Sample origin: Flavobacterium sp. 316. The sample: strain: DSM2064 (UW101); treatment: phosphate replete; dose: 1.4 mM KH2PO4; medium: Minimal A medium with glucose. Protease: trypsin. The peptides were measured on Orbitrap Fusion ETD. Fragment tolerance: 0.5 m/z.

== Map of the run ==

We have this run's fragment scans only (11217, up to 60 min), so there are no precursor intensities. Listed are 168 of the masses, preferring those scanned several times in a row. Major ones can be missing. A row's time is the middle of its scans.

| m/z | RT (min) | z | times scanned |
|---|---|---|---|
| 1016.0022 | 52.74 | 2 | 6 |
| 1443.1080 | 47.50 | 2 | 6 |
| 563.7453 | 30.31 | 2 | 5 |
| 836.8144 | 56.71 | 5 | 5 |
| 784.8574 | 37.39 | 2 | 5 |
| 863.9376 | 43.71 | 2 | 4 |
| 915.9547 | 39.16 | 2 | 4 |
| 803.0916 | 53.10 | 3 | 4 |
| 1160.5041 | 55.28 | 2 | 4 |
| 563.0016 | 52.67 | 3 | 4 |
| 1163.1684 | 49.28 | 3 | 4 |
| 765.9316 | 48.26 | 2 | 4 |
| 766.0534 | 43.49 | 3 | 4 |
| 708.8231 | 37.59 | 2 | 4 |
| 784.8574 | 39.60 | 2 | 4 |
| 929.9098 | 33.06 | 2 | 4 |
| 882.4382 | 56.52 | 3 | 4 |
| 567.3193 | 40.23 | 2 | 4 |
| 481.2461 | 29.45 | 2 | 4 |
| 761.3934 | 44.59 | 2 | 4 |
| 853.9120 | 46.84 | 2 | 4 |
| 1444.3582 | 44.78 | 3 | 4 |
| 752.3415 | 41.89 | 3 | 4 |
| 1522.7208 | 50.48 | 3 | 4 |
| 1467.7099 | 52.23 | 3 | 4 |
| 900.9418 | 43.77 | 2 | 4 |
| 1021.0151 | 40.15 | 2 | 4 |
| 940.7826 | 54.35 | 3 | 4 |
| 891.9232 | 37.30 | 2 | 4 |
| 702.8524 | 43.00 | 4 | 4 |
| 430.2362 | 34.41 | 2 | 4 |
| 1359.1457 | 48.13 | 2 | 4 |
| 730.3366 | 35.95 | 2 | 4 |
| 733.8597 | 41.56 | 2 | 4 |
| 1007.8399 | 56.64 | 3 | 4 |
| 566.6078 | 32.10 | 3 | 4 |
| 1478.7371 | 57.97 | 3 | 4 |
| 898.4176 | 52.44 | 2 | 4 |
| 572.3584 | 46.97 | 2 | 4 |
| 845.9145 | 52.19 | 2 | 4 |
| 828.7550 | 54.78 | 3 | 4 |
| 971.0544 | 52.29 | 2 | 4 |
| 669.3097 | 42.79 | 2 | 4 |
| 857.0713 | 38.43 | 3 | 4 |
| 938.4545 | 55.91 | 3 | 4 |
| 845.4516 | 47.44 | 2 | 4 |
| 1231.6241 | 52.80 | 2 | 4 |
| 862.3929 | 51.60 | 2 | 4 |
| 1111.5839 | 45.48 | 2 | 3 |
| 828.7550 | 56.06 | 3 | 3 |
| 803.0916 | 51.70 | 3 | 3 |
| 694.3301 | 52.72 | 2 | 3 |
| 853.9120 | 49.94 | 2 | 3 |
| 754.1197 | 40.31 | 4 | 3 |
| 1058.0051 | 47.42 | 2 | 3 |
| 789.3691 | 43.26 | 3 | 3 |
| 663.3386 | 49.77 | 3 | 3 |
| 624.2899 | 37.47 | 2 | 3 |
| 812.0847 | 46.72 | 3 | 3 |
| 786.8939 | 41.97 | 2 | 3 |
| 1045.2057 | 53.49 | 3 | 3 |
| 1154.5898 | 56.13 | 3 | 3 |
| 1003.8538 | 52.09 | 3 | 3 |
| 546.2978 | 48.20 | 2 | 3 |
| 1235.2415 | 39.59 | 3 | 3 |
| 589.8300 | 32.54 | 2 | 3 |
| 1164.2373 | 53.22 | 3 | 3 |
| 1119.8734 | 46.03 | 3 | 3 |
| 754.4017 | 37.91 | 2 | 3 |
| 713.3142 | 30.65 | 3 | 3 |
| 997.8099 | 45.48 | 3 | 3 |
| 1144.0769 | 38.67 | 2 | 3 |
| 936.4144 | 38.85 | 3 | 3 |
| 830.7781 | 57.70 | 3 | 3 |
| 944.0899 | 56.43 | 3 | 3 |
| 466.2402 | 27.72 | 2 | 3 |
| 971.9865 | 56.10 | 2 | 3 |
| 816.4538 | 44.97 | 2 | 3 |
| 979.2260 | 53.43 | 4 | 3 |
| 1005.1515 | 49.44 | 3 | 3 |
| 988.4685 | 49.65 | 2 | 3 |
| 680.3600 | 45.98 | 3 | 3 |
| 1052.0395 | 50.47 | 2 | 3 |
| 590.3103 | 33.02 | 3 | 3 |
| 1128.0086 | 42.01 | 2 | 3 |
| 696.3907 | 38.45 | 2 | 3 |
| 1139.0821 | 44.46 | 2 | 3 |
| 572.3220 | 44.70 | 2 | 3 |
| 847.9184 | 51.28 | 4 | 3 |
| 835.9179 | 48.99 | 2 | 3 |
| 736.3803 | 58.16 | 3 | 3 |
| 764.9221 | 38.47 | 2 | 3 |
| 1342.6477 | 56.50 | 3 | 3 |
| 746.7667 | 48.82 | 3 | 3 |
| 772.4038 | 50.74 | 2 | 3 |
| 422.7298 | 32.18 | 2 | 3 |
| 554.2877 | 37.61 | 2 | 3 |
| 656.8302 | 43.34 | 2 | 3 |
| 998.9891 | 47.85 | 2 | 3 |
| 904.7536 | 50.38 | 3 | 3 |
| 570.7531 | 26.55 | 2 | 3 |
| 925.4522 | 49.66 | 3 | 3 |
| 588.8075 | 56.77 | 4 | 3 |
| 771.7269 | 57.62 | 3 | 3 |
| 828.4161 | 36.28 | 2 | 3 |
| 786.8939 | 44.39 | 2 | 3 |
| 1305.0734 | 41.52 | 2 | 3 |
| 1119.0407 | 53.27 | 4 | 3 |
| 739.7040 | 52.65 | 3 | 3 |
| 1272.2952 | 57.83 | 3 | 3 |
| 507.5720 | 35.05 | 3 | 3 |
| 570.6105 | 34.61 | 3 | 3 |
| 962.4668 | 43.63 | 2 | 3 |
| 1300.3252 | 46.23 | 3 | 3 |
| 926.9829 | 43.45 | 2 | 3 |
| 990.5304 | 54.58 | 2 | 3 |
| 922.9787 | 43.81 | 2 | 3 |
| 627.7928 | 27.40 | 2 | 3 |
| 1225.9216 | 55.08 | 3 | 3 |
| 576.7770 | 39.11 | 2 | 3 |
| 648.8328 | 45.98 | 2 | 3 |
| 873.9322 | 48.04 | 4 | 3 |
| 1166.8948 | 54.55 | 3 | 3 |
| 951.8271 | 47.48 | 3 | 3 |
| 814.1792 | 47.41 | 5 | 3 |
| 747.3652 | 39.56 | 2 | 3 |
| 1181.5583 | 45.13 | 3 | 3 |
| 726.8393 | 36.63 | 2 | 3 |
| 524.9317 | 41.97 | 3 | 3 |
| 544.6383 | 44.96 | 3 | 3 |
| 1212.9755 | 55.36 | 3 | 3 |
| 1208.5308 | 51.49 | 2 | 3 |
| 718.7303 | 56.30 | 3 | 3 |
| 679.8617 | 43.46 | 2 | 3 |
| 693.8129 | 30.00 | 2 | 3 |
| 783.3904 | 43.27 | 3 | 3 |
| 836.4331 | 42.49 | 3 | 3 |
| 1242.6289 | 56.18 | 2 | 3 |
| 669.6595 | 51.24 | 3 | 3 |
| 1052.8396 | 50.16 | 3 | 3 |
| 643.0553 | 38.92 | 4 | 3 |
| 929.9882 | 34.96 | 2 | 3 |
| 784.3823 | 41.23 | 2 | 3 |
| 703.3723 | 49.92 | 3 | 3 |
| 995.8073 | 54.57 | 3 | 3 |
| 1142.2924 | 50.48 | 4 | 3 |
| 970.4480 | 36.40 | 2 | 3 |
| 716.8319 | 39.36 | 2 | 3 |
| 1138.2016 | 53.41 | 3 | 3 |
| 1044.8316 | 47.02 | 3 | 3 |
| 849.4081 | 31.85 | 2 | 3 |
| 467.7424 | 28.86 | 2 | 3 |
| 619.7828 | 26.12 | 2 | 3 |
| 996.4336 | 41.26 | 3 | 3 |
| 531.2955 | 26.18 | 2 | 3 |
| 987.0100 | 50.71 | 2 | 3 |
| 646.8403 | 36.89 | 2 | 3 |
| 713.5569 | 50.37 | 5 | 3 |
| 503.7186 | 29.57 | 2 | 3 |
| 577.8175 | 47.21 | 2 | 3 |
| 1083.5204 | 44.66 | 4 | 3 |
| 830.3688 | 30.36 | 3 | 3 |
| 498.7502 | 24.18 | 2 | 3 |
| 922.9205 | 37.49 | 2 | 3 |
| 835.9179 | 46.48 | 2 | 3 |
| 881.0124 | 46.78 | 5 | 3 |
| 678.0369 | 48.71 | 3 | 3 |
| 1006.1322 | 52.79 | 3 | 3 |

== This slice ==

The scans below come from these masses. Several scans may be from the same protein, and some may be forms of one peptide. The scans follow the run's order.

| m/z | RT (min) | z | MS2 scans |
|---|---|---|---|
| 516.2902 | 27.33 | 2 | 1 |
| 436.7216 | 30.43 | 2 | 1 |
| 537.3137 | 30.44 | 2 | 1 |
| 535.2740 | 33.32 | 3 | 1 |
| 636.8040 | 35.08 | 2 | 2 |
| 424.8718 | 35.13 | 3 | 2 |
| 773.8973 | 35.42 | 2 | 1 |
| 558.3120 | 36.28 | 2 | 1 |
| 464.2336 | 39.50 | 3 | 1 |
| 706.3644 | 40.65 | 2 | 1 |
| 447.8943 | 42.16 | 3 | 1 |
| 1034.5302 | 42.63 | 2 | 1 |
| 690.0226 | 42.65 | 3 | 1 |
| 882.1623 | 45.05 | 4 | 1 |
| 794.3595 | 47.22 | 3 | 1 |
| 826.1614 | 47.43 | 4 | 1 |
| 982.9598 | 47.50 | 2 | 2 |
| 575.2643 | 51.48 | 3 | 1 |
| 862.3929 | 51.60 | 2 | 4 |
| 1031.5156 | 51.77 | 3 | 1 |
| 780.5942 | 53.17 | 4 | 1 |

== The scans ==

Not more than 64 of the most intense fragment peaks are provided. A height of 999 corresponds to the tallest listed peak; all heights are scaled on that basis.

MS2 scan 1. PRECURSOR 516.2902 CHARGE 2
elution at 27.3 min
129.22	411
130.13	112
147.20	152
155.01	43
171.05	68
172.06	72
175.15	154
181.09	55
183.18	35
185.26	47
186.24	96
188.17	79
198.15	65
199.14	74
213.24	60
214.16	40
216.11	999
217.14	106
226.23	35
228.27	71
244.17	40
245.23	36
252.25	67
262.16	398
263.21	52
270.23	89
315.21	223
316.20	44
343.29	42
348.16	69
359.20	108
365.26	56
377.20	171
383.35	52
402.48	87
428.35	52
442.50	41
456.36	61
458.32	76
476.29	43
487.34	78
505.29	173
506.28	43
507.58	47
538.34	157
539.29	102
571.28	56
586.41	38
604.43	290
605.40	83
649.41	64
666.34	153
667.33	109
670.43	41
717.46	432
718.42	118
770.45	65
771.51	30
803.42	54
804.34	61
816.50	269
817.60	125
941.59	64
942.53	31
Candidate: KDAQITIDK
Reliability: 0.60
Competing matches: none
Source protein: P-type Zn(2+) transporter (cadA, A0A2N9P826, Flavobacterium columnare), if the peptide is right
Marked peaks:
- y1, 147.20
- y2, 262.16
- y4, 476.29
- y6, 717.46
- y6++, 359.20
- b3, 315.21
- y1-H2O, 129.22
- y4-H2O, 458.32
- y5-H2O, 571.28
- b2-H2O, 226.23
- b5-H2O, 538.34
- a2, 216.11
- y6 isotope, 718.42

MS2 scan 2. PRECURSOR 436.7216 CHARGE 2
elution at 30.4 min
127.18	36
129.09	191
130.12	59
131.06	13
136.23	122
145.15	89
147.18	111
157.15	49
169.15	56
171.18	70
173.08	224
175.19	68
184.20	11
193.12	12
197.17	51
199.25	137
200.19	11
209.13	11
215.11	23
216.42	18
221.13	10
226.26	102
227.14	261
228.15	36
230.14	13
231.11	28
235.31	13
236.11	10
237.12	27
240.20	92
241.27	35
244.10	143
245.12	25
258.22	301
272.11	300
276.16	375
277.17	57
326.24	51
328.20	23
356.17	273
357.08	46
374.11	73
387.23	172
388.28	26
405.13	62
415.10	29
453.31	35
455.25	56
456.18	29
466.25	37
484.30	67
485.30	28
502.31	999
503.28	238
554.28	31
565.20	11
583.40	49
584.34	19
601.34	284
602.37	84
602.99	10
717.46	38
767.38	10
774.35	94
Candidate: DGVVPEEK
Reliability: 0.99
Competing matches: none
Source protein: Formylglycine-generating sulfatase enzyme (BB050_01059, A0AAC9D035, Flavobacterium anhuiense)
Marked peaks:
- y1, 147.18
- y2, 276.16
- y3, 405.13
- y4, 502.31
- y5, 601.34
- b2, 173.08
- b3, 272.11
- y1-H2O, 129.09
- y2-H2O, 258.22
- y3-H2O, 387.23
- y4-H2O, 484.30
- y5-H2O, 583.40
- a2, 145.15
- a3, 244.10
- y4 isotope, 503.28
- y5 isotope, 602.37

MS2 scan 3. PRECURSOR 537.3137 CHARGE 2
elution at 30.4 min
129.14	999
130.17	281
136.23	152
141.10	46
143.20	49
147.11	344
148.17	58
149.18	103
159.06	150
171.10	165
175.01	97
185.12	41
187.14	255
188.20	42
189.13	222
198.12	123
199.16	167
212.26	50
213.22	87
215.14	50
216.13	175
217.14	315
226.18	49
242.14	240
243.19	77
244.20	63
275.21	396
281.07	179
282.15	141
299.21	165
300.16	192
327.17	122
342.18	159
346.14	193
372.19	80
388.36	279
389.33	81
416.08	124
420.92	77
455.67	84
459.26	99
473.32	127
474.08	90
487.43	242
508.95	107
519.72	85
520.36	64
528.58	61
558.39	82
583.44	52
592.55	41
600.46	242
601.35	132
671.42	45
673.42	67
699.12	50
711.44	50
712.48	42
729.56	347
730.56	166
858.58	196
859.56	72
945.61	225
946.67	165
Candidate: GASEEIVLKK
Reliability: 0.99
Competing matches: none
Source protein: Formylglycine-generating sulfatase enzyme (BB050_01059, A0AAC9D035, Flavobacterium anhuiense)
Marked peaks:
- y1, 147.11
- y2, 275.21
- y3, 388.36
- y4, 487.43
- y5, 600.46
- y6, 729.56
- y7, 858.58
- y8, 945.61
- y8++, 473.32
- y9++, 508.95
- b2, 129.14
- b3, 216.13
- y5-NH3, 583.44
- y6-H2O, 711.44
- y7-H2O++, 420.92
- b3-H2O, 198.12
- b4-H2O, 327.17
- prec-H2O++, 528.58
- y3 isotope, 389.33
- y6 isotope, 730.56
- y7 isotope, 859.56
- y8 isotope, 946.67

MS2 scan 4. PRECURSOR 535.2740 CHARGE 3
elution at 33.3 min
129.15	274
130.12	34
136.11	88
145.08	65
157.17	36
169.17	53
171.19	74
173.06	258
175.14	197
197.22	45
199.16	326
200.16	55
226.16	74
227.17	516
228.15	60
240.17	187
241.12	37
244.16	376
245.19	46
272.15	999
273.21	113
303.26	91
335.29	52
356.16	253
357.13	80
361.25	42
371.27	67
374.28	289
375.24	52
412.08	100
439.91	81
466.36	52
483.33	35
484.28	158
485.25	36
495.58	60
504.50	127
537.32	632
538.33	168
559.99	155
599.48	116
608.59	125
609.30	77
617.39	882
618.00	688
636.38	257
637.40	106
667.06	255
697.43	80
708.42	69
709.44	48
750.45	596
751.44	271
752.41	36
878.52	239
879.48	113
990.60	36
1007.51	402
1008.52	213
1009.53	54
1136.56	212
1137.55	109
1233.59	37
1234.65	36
Relative to scan 2, this peptide measures about 731.37 Da heavier. The peaks in common include scan 2's b2 and b3. Shifted by that mass: that scan's y1 to 878.52 (y7 here), y2 to 1007.51 (y8 here), y3 to 1136.56 (y9 here), y4 to 1233.59 (y10 here).
Candidate: DGVVPEEKNVYAQR
Reliability: 0.99
Competing matches: none
Source protein: Formylglycine-generating sulfatase enzyme (BB050_01059, A0AAC9D035, Flavobacterium anhuiense)
Marked peaks:
- y1, 175.14
- y2, 303.26
- y3, 374.28
- y4, 537.32
- y5, 636.38
- y6, 750.45
- y7, 878.52
- y7++, 439.91
- y8, 1007.51
- y8++, 504.50
- y9, 1136.56
- y10, 1233.59
- y10++, 617.39
- y10+++, 412.08
- y11++, 667.06
- b2, 173.06
- b3, 272.15
- b4, 371.27
- y1-H2O, 157.17
- y3-H2O, 356.16
- y8-NH3, 990.60
- y9-H2O++, 559.99
- a2, 145.08
- a3, 244.16
- immonium Y, 136.11
- y3-H2O isotope, 357.13
- y3 isotope, 375.24
- y4 isotope, 538.33
- y5 isotope, 637.40
- y6 isotope, 751.44
- y7 isotope, 879.48
- y8 isotope, 1008.52
- y9 isotope, 1137.55
- y10 isotope, 1234.65

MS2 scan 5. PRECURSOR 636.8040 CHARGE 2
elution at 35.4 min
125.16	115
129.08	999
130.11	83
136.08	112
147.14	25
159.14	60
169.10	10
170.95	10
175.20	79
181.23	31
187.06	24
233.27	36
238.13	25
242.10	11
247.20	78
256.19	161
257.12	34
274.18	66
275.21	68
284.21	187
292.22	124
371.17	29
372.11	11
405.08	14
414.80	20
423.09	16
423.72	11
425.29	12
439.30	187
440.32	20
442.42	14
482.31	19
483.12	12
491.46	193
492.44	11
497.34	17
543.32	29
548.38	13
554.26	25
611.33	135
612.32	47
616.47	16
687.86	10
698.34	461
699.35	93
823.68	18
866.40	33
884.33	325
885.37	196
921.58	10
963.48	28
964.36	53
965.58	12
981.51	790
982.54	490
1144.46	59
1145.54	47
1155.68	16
Candidate: KYPWSGDYTR
Reliability: 0.99
Competing matches: none
Source protein: Formylglycine-generating sulfatase enzyme (BB050_01059, A0AAC9D035, Flavobacterium anhuiense)
Marked peaks:
- y1, 175.20
- y3, 439.30
- y4, 554.26
- y5, 611.33
- y6, 698.34
- y7, 884.33
- y8, 981.51
- y8++, 491.46
- y9, 1144.46
- b2, 292.22
- y7-H2O, 866.40
- y8-H2O, 963.48
- b2-H2O, 274.18
- b2-NH3, 275.21
- b3-H2O, 371.17
- immonium Y, 136.08
- immonium W, 159.14
- y3 isotope, 440.32
- y5 isotope, 612.32
- y6 isotope, 699.35
- y7 isotope, 885.37
- y8 isotope, 982.54
- y9 isotope, 1145.54

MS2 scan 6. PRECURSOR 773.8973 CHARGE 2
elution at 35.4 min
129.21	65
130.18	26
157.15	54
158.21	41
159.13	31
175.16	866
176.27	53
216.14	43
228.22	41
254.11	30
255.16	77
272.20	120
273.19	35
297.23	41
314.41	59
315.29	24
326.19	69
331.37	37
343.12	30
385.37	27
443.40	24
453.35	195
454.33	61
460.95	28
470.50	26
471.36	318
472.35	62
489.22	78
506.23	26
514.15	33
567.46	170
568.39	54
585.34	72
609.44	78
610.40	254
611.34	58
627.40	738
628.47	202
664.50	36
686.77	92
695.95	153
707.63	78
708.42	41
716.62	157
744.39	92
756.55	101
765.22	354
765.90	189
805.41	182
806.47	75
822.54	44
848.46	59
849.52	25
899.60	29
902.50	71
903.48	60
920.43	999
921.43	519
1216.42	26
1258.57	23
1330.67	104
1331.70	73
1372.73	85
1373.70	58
Candidate: DRAYWLDPAQRR
Reliability: 0.99
Competing matches: none
Source protein: Formylglycine-generating sulfatase enzyme (BB050_01059, A0AAC9D035, Flavobacterium anhuiense)
Marked peaks:
- y1, 175.16
- y2, 331.37
- y5, 627.40
- y11++, 716.62
- b2, 272.20
- b3, 343.12
- b4, 506.23
- b6, 805.41
- b7, 920.43
- b11, 1372.73
- b11++, 686.77
- y1-H2O, 157.15
- y5-H2O, 609.44
- y5-NH3, 610.40
- y10-NH3, 1258.57
- b2-H2O, 254.11
- b2-NH3, 255.16
- b3-NH3, 326.19
- b4-NH3, 489.22
- b7-H2O, 902.50
- prec-H2O++, 765.22
- immonium W, 159.13
- y5-NH3 isotope, 611.34
- y5 isotope, 628.47
- b6 isotope, 806.47
- b7 isotope, 921.43
- b11 isotope, 1373.70

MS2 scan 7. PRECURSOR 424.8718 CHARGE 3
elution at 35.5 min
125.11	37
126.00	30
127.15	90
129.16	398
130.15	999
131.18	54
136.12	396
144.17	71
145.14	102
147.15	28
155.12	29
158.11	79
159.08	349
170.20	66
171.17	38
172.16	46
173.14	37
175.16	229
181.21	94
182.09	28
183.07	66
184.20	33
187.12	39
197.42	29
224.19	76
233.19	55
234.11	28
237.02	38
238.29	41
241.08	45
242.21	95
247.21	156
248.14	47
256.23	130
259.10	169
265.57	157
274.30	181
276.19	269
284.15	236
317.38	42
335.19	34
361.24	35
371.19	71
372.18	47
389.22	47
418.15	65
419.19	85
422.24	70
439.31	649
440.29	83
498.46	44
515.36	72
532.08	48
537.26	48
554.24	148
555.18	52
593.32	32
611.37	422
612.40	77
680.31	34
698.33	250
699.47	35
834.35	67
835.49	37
The same neutral mass as scan 5, at another charge and at about the same time. Recurring here: that scan's y1, y3, y4, y5 and y6.
Candidate: KYPWSGDYTR
Reliability: 0.99
Competing matches: none
Source protein: Formylglycine-generating sulfatase enzyme (BB050_01059, A0AAC9D035, Flavobacterium anhuiense)
Marked peaks:
- y1, 175.16
- y2, 276.19
- y3, 439.31
- y4, 554.24
- y5, 611.37
- y6, 698.33
- b3, 389.22
- b7, 834.35
- y1-NH3, 158.11
- y2-NH3, 259.10
- y3-NH3, 422.24
- y4-NH3, 537.26
- y5-H2O, 593.32
- b3-H2O, 371.19
- a3, 361.24
- prec-H2O+++, 419.19
- immonium Y, 136.12
- immonium W, 159.08
- y3 isotope, 440.29
- y4 isotope, 555.18
- y5 isotope, 612.40
- y6 isotope, 699.47
- b7 isotope, 835.49

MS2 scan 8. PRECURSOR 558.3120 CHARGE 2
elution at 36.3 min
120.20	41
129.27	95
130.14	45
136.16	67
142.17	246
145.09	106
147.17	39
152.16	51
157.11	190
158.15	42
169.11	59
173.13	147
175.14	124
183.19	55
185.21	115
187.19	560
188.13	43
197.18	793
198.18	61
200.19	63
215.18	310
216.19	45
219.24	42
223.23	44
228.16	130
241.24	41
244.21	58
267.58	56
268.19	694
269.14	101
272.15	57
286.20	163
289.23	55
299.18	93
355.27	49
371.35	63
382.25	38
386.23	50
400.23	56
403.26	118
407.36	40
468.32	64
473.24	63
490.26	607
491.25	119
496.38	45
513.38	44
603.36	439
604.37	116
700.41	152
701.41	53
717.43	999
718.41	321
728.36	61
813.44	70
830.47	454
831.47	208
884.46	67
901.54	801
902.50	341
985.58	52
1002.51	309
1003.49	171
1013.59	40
Candidate: no confident match

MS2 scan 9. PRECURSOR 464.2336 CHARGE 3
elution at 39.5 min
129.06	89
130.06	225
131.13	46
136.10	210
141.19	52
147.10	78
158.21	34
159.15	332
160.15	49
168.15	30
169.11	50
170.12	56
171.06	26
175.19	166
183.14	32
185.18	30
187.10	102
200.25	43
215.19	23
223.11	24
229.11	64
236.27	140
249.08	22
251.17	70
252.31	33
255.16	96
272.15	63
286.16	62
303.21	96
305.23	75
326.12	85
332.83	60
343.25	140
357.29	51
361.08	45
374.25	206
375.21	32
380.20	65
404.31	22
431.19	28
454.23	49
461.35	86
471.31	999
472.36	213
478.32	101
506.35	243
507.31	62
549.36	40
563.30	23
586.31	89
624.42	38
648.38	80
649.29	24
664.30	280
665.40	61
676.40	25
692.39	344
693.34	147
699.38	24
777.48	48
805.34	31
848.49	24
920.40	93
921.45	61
Relative to scan 6, this peptide measures about 156.10 Da lighter. Recurring here: that scan's b2, b3, b4, b6, b7 and y1. Moved by the same mass: that scan's y5 to 471.31 (y4 here).
Candidate: DRAYWLDPAQR
Reliability: 0.99
Competing matches: none
Source protein: Formylglycine-generating sulfatase enzyme (BB050_01059, A0AAC9D035, Flavobacterium anhuiense)
Marked peaks:
- y1, 175.19
- y2, 303.21
- y3, 374.25
- y4, 471.31
- y4++, 236.27
- y5, 586.31
- y6, 699.38
- b2, 272.15
- b3, 343.25
- b4, 506.35
- b5, 692.39
- b6, 805.34
- b7, 920.40
- y2-NH3, 286.16
- b2-NH3, 255.16
- b3-NH3, 326.12
- a4, 478.32
- immonium Y, 136.10
- immonium W, 159.15
- y3 isotope, 375.21
- y4 isotope, 472.36
- b4 isotope, 507.31
- b5 isotope, 693.34
- b7 isotope, 921.45

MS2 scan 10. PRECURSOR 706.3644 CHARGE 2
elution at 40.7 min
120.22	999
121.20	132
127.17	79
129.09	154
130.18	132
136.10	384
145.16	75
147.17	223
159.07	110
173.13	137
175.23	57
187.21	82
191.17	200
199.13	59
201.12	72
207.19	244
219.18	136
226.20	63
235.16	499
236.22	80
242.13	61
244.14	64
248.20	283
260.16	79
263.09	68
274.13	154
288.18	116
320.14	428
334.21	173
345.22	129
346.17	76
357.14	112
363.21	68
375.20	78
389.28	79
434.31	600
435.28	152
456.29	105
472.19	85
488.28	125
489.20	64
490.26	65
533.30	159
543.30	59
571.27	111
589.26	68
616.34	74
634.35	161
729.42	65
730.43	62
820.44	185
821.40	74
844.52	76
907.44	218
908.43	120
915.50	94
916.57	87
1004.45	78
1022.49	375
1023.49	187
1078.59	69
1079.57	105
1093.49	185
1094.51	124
Candidate: YAVYADLQGGNIK
Reliability: 0.99
Competing matches: none
Source protein: SusD family protein (SAMN02927916_2398, A0ABY0LQX5, Flavobacterium anhuiense)
Marked peaks:
- y1, 147.17
- y2, 260.16
- y5, 488.28
- y6, 616.34
- y7, 729.42
- y8, 844.52
- y9, 915.50
- y10, 1078.59
- y11++, 589.26
- b2, 235.16
- b3, 334.21
- y1-H2O, 129.09
- y2-H2O, 242.13
- b8-NH3, 907.44
- a2, 207.19
- b8-NH3 isotope, 908.43

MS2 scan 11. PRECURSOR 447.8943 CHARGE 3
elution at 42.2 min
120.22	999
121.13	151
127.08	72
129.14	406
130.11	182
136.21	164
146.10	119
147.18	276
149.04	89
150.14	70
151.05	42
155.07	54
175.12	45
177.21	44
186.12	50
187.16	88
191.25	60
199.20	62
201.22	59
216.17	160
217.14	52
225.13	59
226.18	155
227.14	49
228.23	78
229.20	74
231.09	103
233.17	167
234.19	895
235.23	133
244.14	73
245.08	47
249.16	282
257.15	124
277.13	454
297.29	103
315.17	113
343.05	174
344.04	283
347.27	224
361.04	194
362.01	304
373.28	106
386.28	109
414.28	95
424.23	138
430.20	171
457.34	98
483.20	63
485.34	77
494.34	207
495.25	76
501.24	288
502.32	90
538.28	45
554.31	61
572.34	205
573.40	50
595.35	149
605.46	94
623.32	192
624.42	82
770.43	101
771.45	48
Candidate: DKADAAFEFISK
Reliability: 0.99
Competing matches: none
Source protein: Xylose isomerase (xylA, A0A444VT62, Flavobacterium anhuiense)
Marked peaks:
- y1, 147.18
- y2, 234.19
- y3, 347.27
- y4, 494.34
- y5, 623.32
- y6, 770.43
- b2, 244.14
- b3, 315.17
- b4, 430.20
- b5, 501.24
- b6, 572.34
- y1-H2O, 129.14
- b2-H2O, 226.18
- b5-H2O, 483.20
- b6-H2O, 554.31
- a2 or y2-H2O, 216.17
- immonium F, 120.22
- y4 isotope, 495.25
- b5 isotope, 502.32
- b6 isotope, 573.40
- y5 isotope, 624.42
- y6 isotope, 771.45

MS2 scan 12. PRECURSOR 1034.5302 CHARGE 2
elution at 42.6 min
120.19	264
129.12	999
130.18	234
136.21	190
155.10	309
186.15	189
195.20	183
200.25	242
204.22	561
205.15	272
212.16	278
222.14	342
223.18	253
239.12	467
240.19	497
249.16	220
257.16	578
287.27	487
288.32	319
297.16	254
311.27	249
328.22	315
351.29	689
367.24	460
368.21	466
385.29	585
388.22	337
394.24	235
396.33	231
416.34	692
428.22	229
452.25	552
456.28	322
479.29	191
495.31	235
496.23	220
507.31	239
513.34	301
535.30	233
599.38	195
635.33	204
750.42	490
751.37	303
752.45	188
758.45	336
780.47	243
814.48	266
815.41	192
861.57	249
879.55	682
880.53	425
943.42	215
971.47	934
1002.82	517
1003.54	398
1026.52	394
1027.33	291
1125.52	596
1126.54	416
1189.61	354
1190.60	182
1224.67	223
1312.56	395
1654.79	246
Candidate: KQQAGPGLVFVEGGTFTM[Oxidation]GK
Reliability: 0.99
Competing matches: none
Source protein: Formylglycine-generating sulfatase enzyme (BB050_01059, A0AAC9D035, Flavobacterium anhuiense)
Marked peaks:
- y2, 204.22
- y3, 351.29
- y4, 452.25
- y5, 599.38
- y8, 814.48
- y9, 943.42
- y11, 1189.61
- b2, 257.16
- b3, 385.29
- b4, 456.28
- b5, 513.34
- b8, 780.47
- b9, 879.55
- b10, 1026.52
- y1-H2O, 129.12
- y2-H2O, 186.15
- b2-H2O, 239.12
- b2-NH3, 240.19
- b3-H2O, 367.24
- b3-NH3, 368.21
- b5-H2O, 495.31
- b9-H2O, 861.57
- a4, 428.22
- immonium F, 120.19
- b9 isotope, 880.53
- b10 isotope, 1027.33
- y11 isotope, 1190.60

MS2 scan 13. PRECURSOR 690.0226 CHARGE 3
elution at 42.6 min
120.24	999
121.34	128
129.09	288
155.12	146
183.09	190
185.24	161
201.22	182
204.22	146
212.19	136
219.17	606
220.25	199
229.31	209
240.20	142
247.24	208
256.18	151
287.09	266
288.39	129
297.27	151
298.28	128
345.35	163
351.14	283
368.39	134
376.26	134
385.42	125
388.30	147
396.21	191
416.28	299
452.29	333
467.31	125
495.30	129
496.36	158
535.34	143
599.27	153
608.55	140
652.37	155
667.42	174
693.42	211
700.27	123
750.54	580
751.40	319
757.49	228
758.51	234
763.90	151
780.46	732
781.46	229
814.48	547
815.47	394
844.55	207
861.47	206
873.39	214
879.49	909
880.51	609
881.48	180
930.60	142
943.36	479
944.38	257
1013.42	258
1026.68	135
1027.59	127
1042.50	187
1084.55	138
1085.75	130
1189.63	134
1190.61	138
The same neutral mass as scan 12, at another charge and at about the same time. Shared peaks include that scan's b10, y2, y3, y4, y5, y8, y9 and y11.
Candidate: KQQAGPGLVFVEGGTFTM[Oxidation]GK
Reliability: 0.99
Competing matches: none
Source protein: Formylglycine-generating sulfatase enzyme (BB050_01059, A0AAC9D035, Flavobacterium anhuiense)
Marked peaks:
- y2, 204.22
- y3, 351.14
- y4, 452.29
- y5, 599.27
- y6, 700.27
- y7, 757.49
- y8, 814.48
- y9, 943.36
- y10, 1042.50
- y11, 1189.63
- b3, 385.42
- b7, 667.42
- b8, 780.46
- b9, 879.49
- b10, 1026.68
- b2-NH3, 240.20
- b5-H2O, 495.30
- b5-NH3, 496.36
- b9-H2O, 861.47
- y1-H2O or b2++, 129.09
- immonium F, 120.24
- b8 isotope, 781.46
- b9 isotope, 880.51
- y9 isotope, 944.38

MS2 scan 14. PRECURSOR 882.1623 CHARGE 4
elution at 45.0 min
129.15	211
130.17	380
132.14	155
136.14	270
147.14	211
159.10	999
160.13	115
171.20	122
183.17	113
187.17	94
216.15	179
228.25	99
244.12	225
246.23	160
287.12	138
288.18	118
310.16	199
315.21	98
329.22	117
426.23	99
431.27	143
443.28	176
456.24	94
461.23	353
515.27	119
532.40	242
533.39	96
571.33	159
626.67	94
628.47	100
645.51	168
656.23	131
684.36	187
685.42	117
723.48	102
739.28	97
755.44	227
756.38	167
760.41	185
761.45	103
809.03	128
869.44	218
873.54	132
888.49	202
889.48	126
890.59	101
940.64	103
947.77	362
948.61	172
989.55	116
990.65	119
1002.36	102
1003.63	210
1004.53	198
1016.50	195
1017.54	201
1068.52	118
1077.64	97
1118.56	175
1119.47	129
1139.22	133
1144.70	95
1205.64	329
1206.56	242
Candidate: NRGDQLANFKQGN[Deamidated]GDYGGIAGWSDDGADITNAVK
Reliability: 0.85
Competing matches: NRGDQLANFKQ[Deamidated]GNGDYGGIAGWSDDGADITNAVK (0.10)
Source protein: Formylglycine-generating sulfatase enzyme (BB050_01059, A0AAC9D035, Flavobacterium anhuiense)
Marked peaks (best match):
- y1, 147.14
- y2, 246.23
- y4, 431.27
- y4++, 216.15
- y5, 532.40
- y6, 645.51
- y7, 760.41
- y9, 888.49
- y10, 1003.63
- y11, 1118.56
- y12, 1205.64
- b4, 443.28
- b5, 571.33
- b6, 684.36
- b7, 755.44
- b8, 869.44
- b9, 1016.50
- b10, 1144.70
- b15++, 809.03
- b18++, 947.77
- y1-H2O, 129.15
- y1-NH3, 130.17
- y5-NH3, 515.27
- b3-H2O, 310.16
- b4-NH3, 426.23
- immonium Y, 136.14
- immonium W, 159.10
- y5 isotope, 533.39
- y7 isotope, 761.45
- y9 isotope, 889.48
- y11 isotope, 1119.47
- y12 isotope, 1206.56

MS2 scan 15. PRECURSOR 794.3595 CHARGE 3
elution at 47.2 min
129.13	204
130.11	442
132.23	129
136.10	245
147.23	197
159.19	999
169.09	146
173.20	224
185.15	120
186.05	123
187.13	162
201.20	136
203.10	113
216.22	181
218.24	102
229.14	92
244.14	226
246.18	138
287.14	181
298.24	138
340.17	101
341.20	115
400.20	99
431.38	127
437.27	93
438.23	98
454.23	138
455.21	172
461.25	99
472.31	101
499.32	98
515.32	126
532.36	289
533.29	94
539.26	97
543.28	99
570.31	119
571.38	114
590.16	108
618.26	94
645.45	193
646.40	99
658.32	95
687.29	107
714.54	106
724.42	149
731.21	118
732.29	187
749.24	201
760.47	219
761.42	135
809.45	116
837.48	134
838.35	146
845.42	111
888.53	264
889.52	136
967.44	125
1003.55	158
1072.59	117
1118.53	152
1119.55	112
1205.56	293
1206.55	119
Compared with scan 14, the neutral mass is about 1144.56 Da lighter. Recurring here: scan 14's y4++, y5, y6, y7, y9, y10, y11 and y12.
Candidate: QGNGDYGGIAGWSDDGADITNAVK
Reliability: 0.99
Competing matches: none
Source protein: Formylglycine-generating sulfatase enzyme (BB050_01059, A0AAC9D035, Flavobacterium anhuiense)
Marked peaks:
- y1, 147.23
- y2, 246.18
- y4, 431.38
- y4++, 216.22
- y5, 532.36
- y6, 645.45
- y7, 760.47
- y9, 888.53
- y10, 1003.55
- y11, 1118.53
- y12, 1205.56
- b2, 186.05
- b5, 472.31
- b8, 749.24
- y1-H2O, 129.13
- y1-NH3, 130.11
- y5-NH3, 515.32
- b2-NH3, 169.09
- b4-NH3, 340.17
- b5-H2O, 454.23
- b5-NH3, 455.21
- b6-NH3, 618.26
- b8-NH3, 732.29
- y17++ or b9-NH3, 845.42
- immonium Y, 136.10
- immonium W, 159.19
- y5 isotope, 533.29
- y6 isotope, 646.40
- y7 isotope, 761.42
- y9 isotope, 889.52
- y11 isotope, 1119.55
- y12 isotope, 1206.55

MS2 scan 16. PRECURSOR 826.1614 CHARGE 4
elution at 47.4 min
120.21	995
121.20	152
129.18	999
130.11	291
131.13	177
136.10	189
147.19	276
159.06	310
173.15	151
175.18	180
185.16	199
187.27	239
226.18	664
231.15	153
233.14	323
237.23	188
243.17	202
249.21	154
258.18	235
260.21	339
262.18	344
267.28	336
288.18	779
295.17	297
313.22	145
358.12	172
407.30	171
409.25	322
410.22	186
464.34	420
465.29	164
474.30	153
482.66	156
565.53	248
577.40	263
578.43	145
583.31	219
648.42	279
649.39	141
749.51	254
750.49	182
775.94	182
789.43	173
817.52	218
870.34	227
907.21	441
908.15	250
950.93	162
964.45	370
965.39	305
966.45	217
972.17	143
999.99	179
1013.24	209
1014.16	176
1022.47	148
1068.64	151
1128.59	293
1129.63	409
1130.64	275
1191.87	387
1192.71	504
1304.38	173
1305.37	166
Candidate: GTFFIEPKPMEPSKHQYDFDSATAIGFLK
Reliability: 0.99
Competing matches: none
Source protein: Xylose isomerase (xylA, A0A444VT62, Flavobacterium anhuiense)
Marked peaks:
- y1, 147.19
- y2, 260.21
- y3, 407.30
- y4, 464.34
- y4++, 233.14
- y5, 577.40
- y6, 648.42
- y7, 749.51
- y10, 1022.47
- y17++, 964.45
- y18++, 1013.24
- y21++, 1191.87
- y23++, 1304.38
- b2, 159.06
- y1-H2O, 129.18
- y2-NH3, 243.17
- y19-H2O++, 1068.64
- b3-H2O, 288.18
- immonium F, 120.21
- immonium Y, 136.10
- y4 isotope, 465.29
- y6 isotope, 649.39

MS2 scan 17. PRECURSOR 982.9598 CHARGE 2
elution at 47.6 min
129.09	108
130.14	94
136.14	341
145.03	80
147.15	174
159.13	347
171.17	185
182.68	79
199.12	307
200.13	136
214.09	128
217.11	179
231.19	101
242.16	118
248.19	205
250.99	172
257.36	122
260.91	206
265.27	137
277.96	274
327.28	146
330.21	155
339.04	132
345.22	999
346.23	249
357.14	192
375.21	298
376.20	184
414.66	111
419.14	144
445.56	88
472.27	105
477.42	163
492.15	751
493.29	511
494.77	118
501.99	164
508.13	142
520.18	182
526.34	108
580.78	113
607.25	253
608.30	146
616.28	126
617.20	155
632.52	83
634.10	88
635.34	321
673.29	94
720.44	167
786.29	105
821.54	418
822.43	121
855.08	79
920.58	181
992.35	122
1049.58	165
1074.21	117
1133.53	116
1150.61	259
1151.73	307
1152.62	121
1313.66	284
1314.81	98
Candidate: no peptide assigned

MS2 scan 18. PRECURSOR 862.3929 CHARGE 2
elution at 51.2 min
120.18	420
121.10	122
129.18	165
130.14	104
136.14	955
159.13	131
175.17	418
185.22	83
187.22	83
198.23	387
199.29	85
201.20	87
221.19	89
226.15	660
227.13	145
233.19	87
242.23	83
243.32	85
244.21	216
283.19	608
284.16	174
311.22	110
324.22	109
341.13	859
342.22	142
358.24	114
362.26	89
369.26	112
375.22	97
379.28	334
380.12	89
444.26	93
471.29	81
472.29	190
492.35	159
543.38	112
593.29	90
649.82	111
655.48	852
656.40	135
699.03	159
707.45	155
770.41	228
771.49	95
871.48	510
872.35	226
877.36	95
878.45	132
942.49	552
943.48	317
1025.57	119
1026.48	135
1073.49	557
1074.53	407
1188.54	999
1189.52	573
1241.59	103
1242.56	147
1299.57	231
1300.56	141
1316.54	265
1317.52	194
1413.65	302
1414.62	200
Candidate: YFPQDMATDYIGFR
Reliability: 0.99
Competing matches: none
Source protein: Formylglycine-generating sulfatase enzyme (BB050_01059, A0AAC9D035, Flavobacterium anhuiense)
Marked peaks:
- y1, 175.17
- y3, 379.28
- y4, 492.35
- y5, 655.48
- y6, 770.41
- y7, 871.48
- y8, 942.49
- y9, 1073.49
- y10, 1188.54
- y11, 1316.54
- y12, 1413.65
- y12++, 707.45
- b2, 311.22
- y3-NH3, 362.26
- y11-NH3, 1299.57
- a2, 283.19
- immonium F, 120.18
- y5 isotope, 656.40
- y6 isotope, 771.49
- y7 isotope, 872.35
- y8 isotope, 943.48
- y9 isotope, 1074.53
- y10 isotope, 1189.52
- y11-NH3 isotope, 1300.56
- y11 isotope, 1317.52
- y12 isotope, 1414.62

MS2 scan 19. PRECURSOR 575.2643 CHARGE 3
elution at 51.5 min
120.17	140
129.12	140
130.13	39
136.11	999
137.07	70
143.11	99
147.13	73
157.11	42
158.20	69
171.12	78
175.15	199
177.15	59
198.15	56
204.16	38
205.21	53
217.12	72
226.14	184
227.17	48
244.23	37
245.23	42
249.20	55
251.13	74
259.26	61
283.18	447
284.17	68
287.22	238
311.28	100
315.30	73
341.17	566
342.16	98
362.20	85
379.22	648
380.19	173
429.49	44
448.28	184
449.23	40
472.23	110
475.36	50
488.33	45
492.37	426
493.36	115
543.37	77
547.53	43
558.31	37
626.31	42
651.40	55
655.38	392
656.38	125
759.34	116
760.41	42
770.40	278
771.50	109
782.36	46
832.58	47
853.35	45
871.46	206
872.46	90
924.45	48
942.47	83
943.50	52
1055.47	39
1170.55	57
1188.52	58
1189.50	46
Same neutral mass as scan 18, at another charge and at about the same time. Shared peaks include that scan's y1, y3, y4, y5, y6, y7, y8 and y10.
Candidate: YFPQDMATDYIGFR
Reliability: 0.99
Competing matches: none
Source protein: Formylglycine-generating sulfatase enzyme (BB050_01059, A0AAC9D035, Flavobacterium anhuiense)
Marked peaks:
- y1, 175.15
- y3, 379.22
- y4, 492.37
- y5, 655.38
- y6, 770.40
- y7, 871.46
- y8, 942.47
- y8++, 472.23
- y10, 1188.52
- b2, 311.28
- b5, 651.40
- b6, 782.36
- b7, 853.35
- y1-H2O, 157.11
- y1-NH3, 158.20
- y3-NH3, 362.20
- y4-NH3, 475.36
- y8-H2O, 924.45
- y10-H2O, 1170.55
- a2, 283.18
- immonium F, 120.17
- immonium Y, 136.11
- y4 isotope, 493.36
- y5 isotope, 656.38
- y6 isotope, 771.50
- y7 isotope, 872.46
- y8 isotope, 943.50
- y10 isotope, 1189.50

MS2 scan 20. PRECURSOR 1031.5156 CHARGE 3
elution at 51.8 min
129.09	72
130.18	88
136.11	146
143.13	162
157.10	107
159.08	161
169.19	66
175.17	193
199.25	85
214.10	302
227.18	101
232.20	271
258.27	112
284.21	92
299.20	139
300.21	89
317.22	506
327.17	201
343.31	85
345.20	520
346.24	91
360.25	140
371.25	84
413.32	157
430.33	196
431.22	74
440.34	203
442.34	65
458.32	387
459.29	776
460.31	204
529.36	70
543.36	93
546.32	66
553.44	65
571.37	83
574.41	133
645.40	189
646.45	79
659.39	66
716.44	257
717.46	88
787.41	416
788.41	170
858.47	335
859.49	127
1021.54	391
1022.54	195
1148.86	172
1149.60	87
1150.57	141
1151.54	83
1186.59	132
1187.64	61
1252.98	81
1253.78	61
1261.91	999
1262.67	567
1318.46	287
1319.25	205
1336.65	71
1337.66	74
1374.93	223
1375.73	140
Candidate: SSGIILPEYRLPTEAEWEYAAAADVGQR
Reliability: 0.99
Competing matches: none
Source protein: Formylglycine-generating sulfatase enzyme (BB050_01059, A0AAC9D035, Flavobacterium anhuiense)
Marked peaks:
- y1, 175.17
- y3, 360.25
- y4, 459.29
- y5, 574.41
- y6, 645.40
- y7, 716.44
- y8, 787.41
- y9, 858.47
- y10, 1021.54
- y11, 1150.57
- y12, 1336.65
- y20++, 1148.86
- y22++, 1261.91
- y23++, 1318.46
- y24++, 1374.93
- b3, 232.20
- b4, 345.20
- b5, 458.32
- b6, 571.37
- y3-NH3, 343.31
- y4-NH3, 442.34
- b3-H2O, 214.10
- b4-H2O, 327.17
- b5-H2O, 440.34
- b6-H2O, 553.44
- a4, 317.22
- a6, 543.36
- b2-H2O or y1-H2O, 157.10
- immonium Y, 136.11
- immonium W, 159.08
- y4 isotope, 460.31
- y6 isotope, 646.45
- y7 isotope, 717.46
- y8 isotope, 788.41
- y9 isotope, 859.49
- y10 isotope, 1022.54
- y11 isotope, 1151.54
- y12 isotope, 1337.66

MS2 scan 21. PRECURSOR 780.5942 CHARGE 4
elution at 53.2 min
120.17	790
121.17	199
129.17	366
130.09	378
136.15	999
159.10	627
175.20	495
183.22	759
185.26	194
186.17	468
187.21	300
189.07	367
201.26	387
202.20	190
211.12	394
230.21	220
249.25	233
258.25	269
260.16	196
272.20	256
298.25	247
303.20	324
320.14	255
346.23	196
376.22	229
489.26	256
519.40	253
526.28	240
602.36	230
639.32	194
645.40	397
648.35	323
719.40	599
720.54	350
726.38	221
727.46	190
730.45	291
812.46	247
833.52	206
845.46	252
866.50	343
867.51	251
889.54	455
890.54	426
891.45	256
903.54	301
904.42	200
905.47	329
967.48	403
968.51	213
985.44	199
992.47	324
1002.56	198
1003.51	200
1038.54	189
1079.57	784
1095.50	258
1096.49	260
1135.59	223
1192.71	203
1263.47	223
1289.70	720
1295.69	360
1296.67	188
Candidate: MGFDYFC[Carbamidomethyl]FHDYDLIAEGATFAESEKR
Reliability: 0.99
Competing matches: none
Source protein: Xylose isomerase (xylA, A0A444VT62, Flavobacterium anhuiense)
Marked peaks:
- y1, 175.20
- y2, 303.20
- y4, 519.40
- y4++, 260.16
- y5, 648.35
- y6, 719.40
- y7, 866.50
- y8, 967.48
- y9, 1038.54
- y10, 1095.50
- y12, 1295.69
- b2, 189.07
- immonium F, 120.17
- immonium Y, 136.15
- y6 isotope, 720.54
- y8 isotope, 968.51
- y12 isotope, 1296.67

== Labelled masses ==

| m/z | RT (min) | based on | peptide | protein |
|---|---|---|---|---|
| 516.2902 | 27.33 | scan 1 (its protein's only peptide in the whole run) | KDAQITIDK (uncertain) | cadA, if the peptide is right (rests on one peptide) |
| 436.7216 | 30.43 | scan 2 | DGVVPEEK | Formylglycine-generating sulfatase enzyme (A0AAC9D035) |
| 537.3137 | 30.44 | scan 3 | GASEEIVLKK | Formylglycine-generating sulfatase enzyme (A0AAC9D035) |
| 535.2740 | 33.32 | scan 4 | DGVVPEEKNVYAQR | Formylglycine-generating sulfatase enzyme (A0AAC9D035) |
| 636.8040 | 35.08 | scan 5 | KYPWSGDYTR | Formylglycine-generating sulfatase enzyme (A0AAC9D035) |
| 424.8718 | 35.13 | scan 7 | KYPWSGDYTR | Formylglycine-generating sulfatase enzyme (A0AAC9D035) |
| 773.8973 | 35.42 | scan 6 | DRAYWLDPAQRR | Formylglycine-generating sulfatase enzyme (A0AAC9D035) |
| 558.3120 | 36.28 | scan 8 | unlabelled | - |
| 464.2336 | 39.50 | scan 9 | DRAYWLDPAQR | Formylglycine-generating sulfatase enzyme (A0AAC9D035) |
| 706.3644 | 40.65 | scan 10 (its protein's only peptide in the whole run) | YAVYADLQGGNIK | SusD family protein (A0ABY0LQX5) (rests on one peptide) |
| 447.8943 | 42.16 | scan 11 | DKADAAFEFISK | xylA |
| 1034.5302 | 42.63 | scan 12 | KQQAGPGLVFVEGGTFTM[Oxidation]GK | Formylglycine-generating sulfatase enzyme (A0AAC9D035) |
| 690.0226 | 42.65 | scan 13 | KQQAGPGLVFVEGGTFTM[Oxidation]GK | Formylglycine-generating sulfatase enzyme (A0AAC9D035) |
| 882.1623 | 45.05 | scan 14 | NRGDQLANFKQGN[Deamidated]GDYGGIAGWSDDGADITNAVK (site uncertain) | Formylglycine-generating sulfatase enzyme (A0AAC9D035) |
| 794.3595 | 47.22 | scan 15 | QGNGDYGGIAGWSDDGADITNAVK | Formylglycine-generating sulfatase enzyme (A0AAC9D035) |
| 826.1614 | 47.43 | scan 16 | GTFFIEPKPMEPSKHQYDFDSATAIGFLK | xylA |
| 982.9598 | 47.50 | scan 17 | unlabelled | - |
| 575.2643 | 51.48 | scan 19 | YFPQDMATDYIGFR | Formylglycine-generating sulfatase enzyme (A0AAC9D035) |
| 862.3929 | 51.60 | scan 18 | YFPQDMATDYIGFR | Formylglycine-generating sulfatase enzyme (A0AAC9D035) |
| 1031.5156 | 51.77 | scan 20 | SSGIILPEYRLPTEAEWEYAAAADVGQR | Formylglycine-generating sulfatase enzyme (A0AAC9D035) |
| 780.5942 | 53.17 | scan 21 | MGFDYFC[Carbamidomethyl]FHDYDLIAEGATFAESEKR | xylA |

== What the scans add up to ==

- Scans 2, 3, 4, 5, 6, 7, 9, 12, 13, 14, 15, 18, 19 and 20: 11 peptides of Formylglycine-generating sulfatase enzyme (BB050_01059, A0AAC9D035, Flavobacterium anhuiense). These scans cover residues 55-74, 223-232, 244-285, 295-304, 310-343 and 518-543 of its 561 residues.
- Scans 11, 16 and 21: 3 peptides of Xylose isomerase (xylA, A0A444VT62, Flavobacterium anhuiense). These scans cover residues 86-123 and 232-260 of its 441 residues.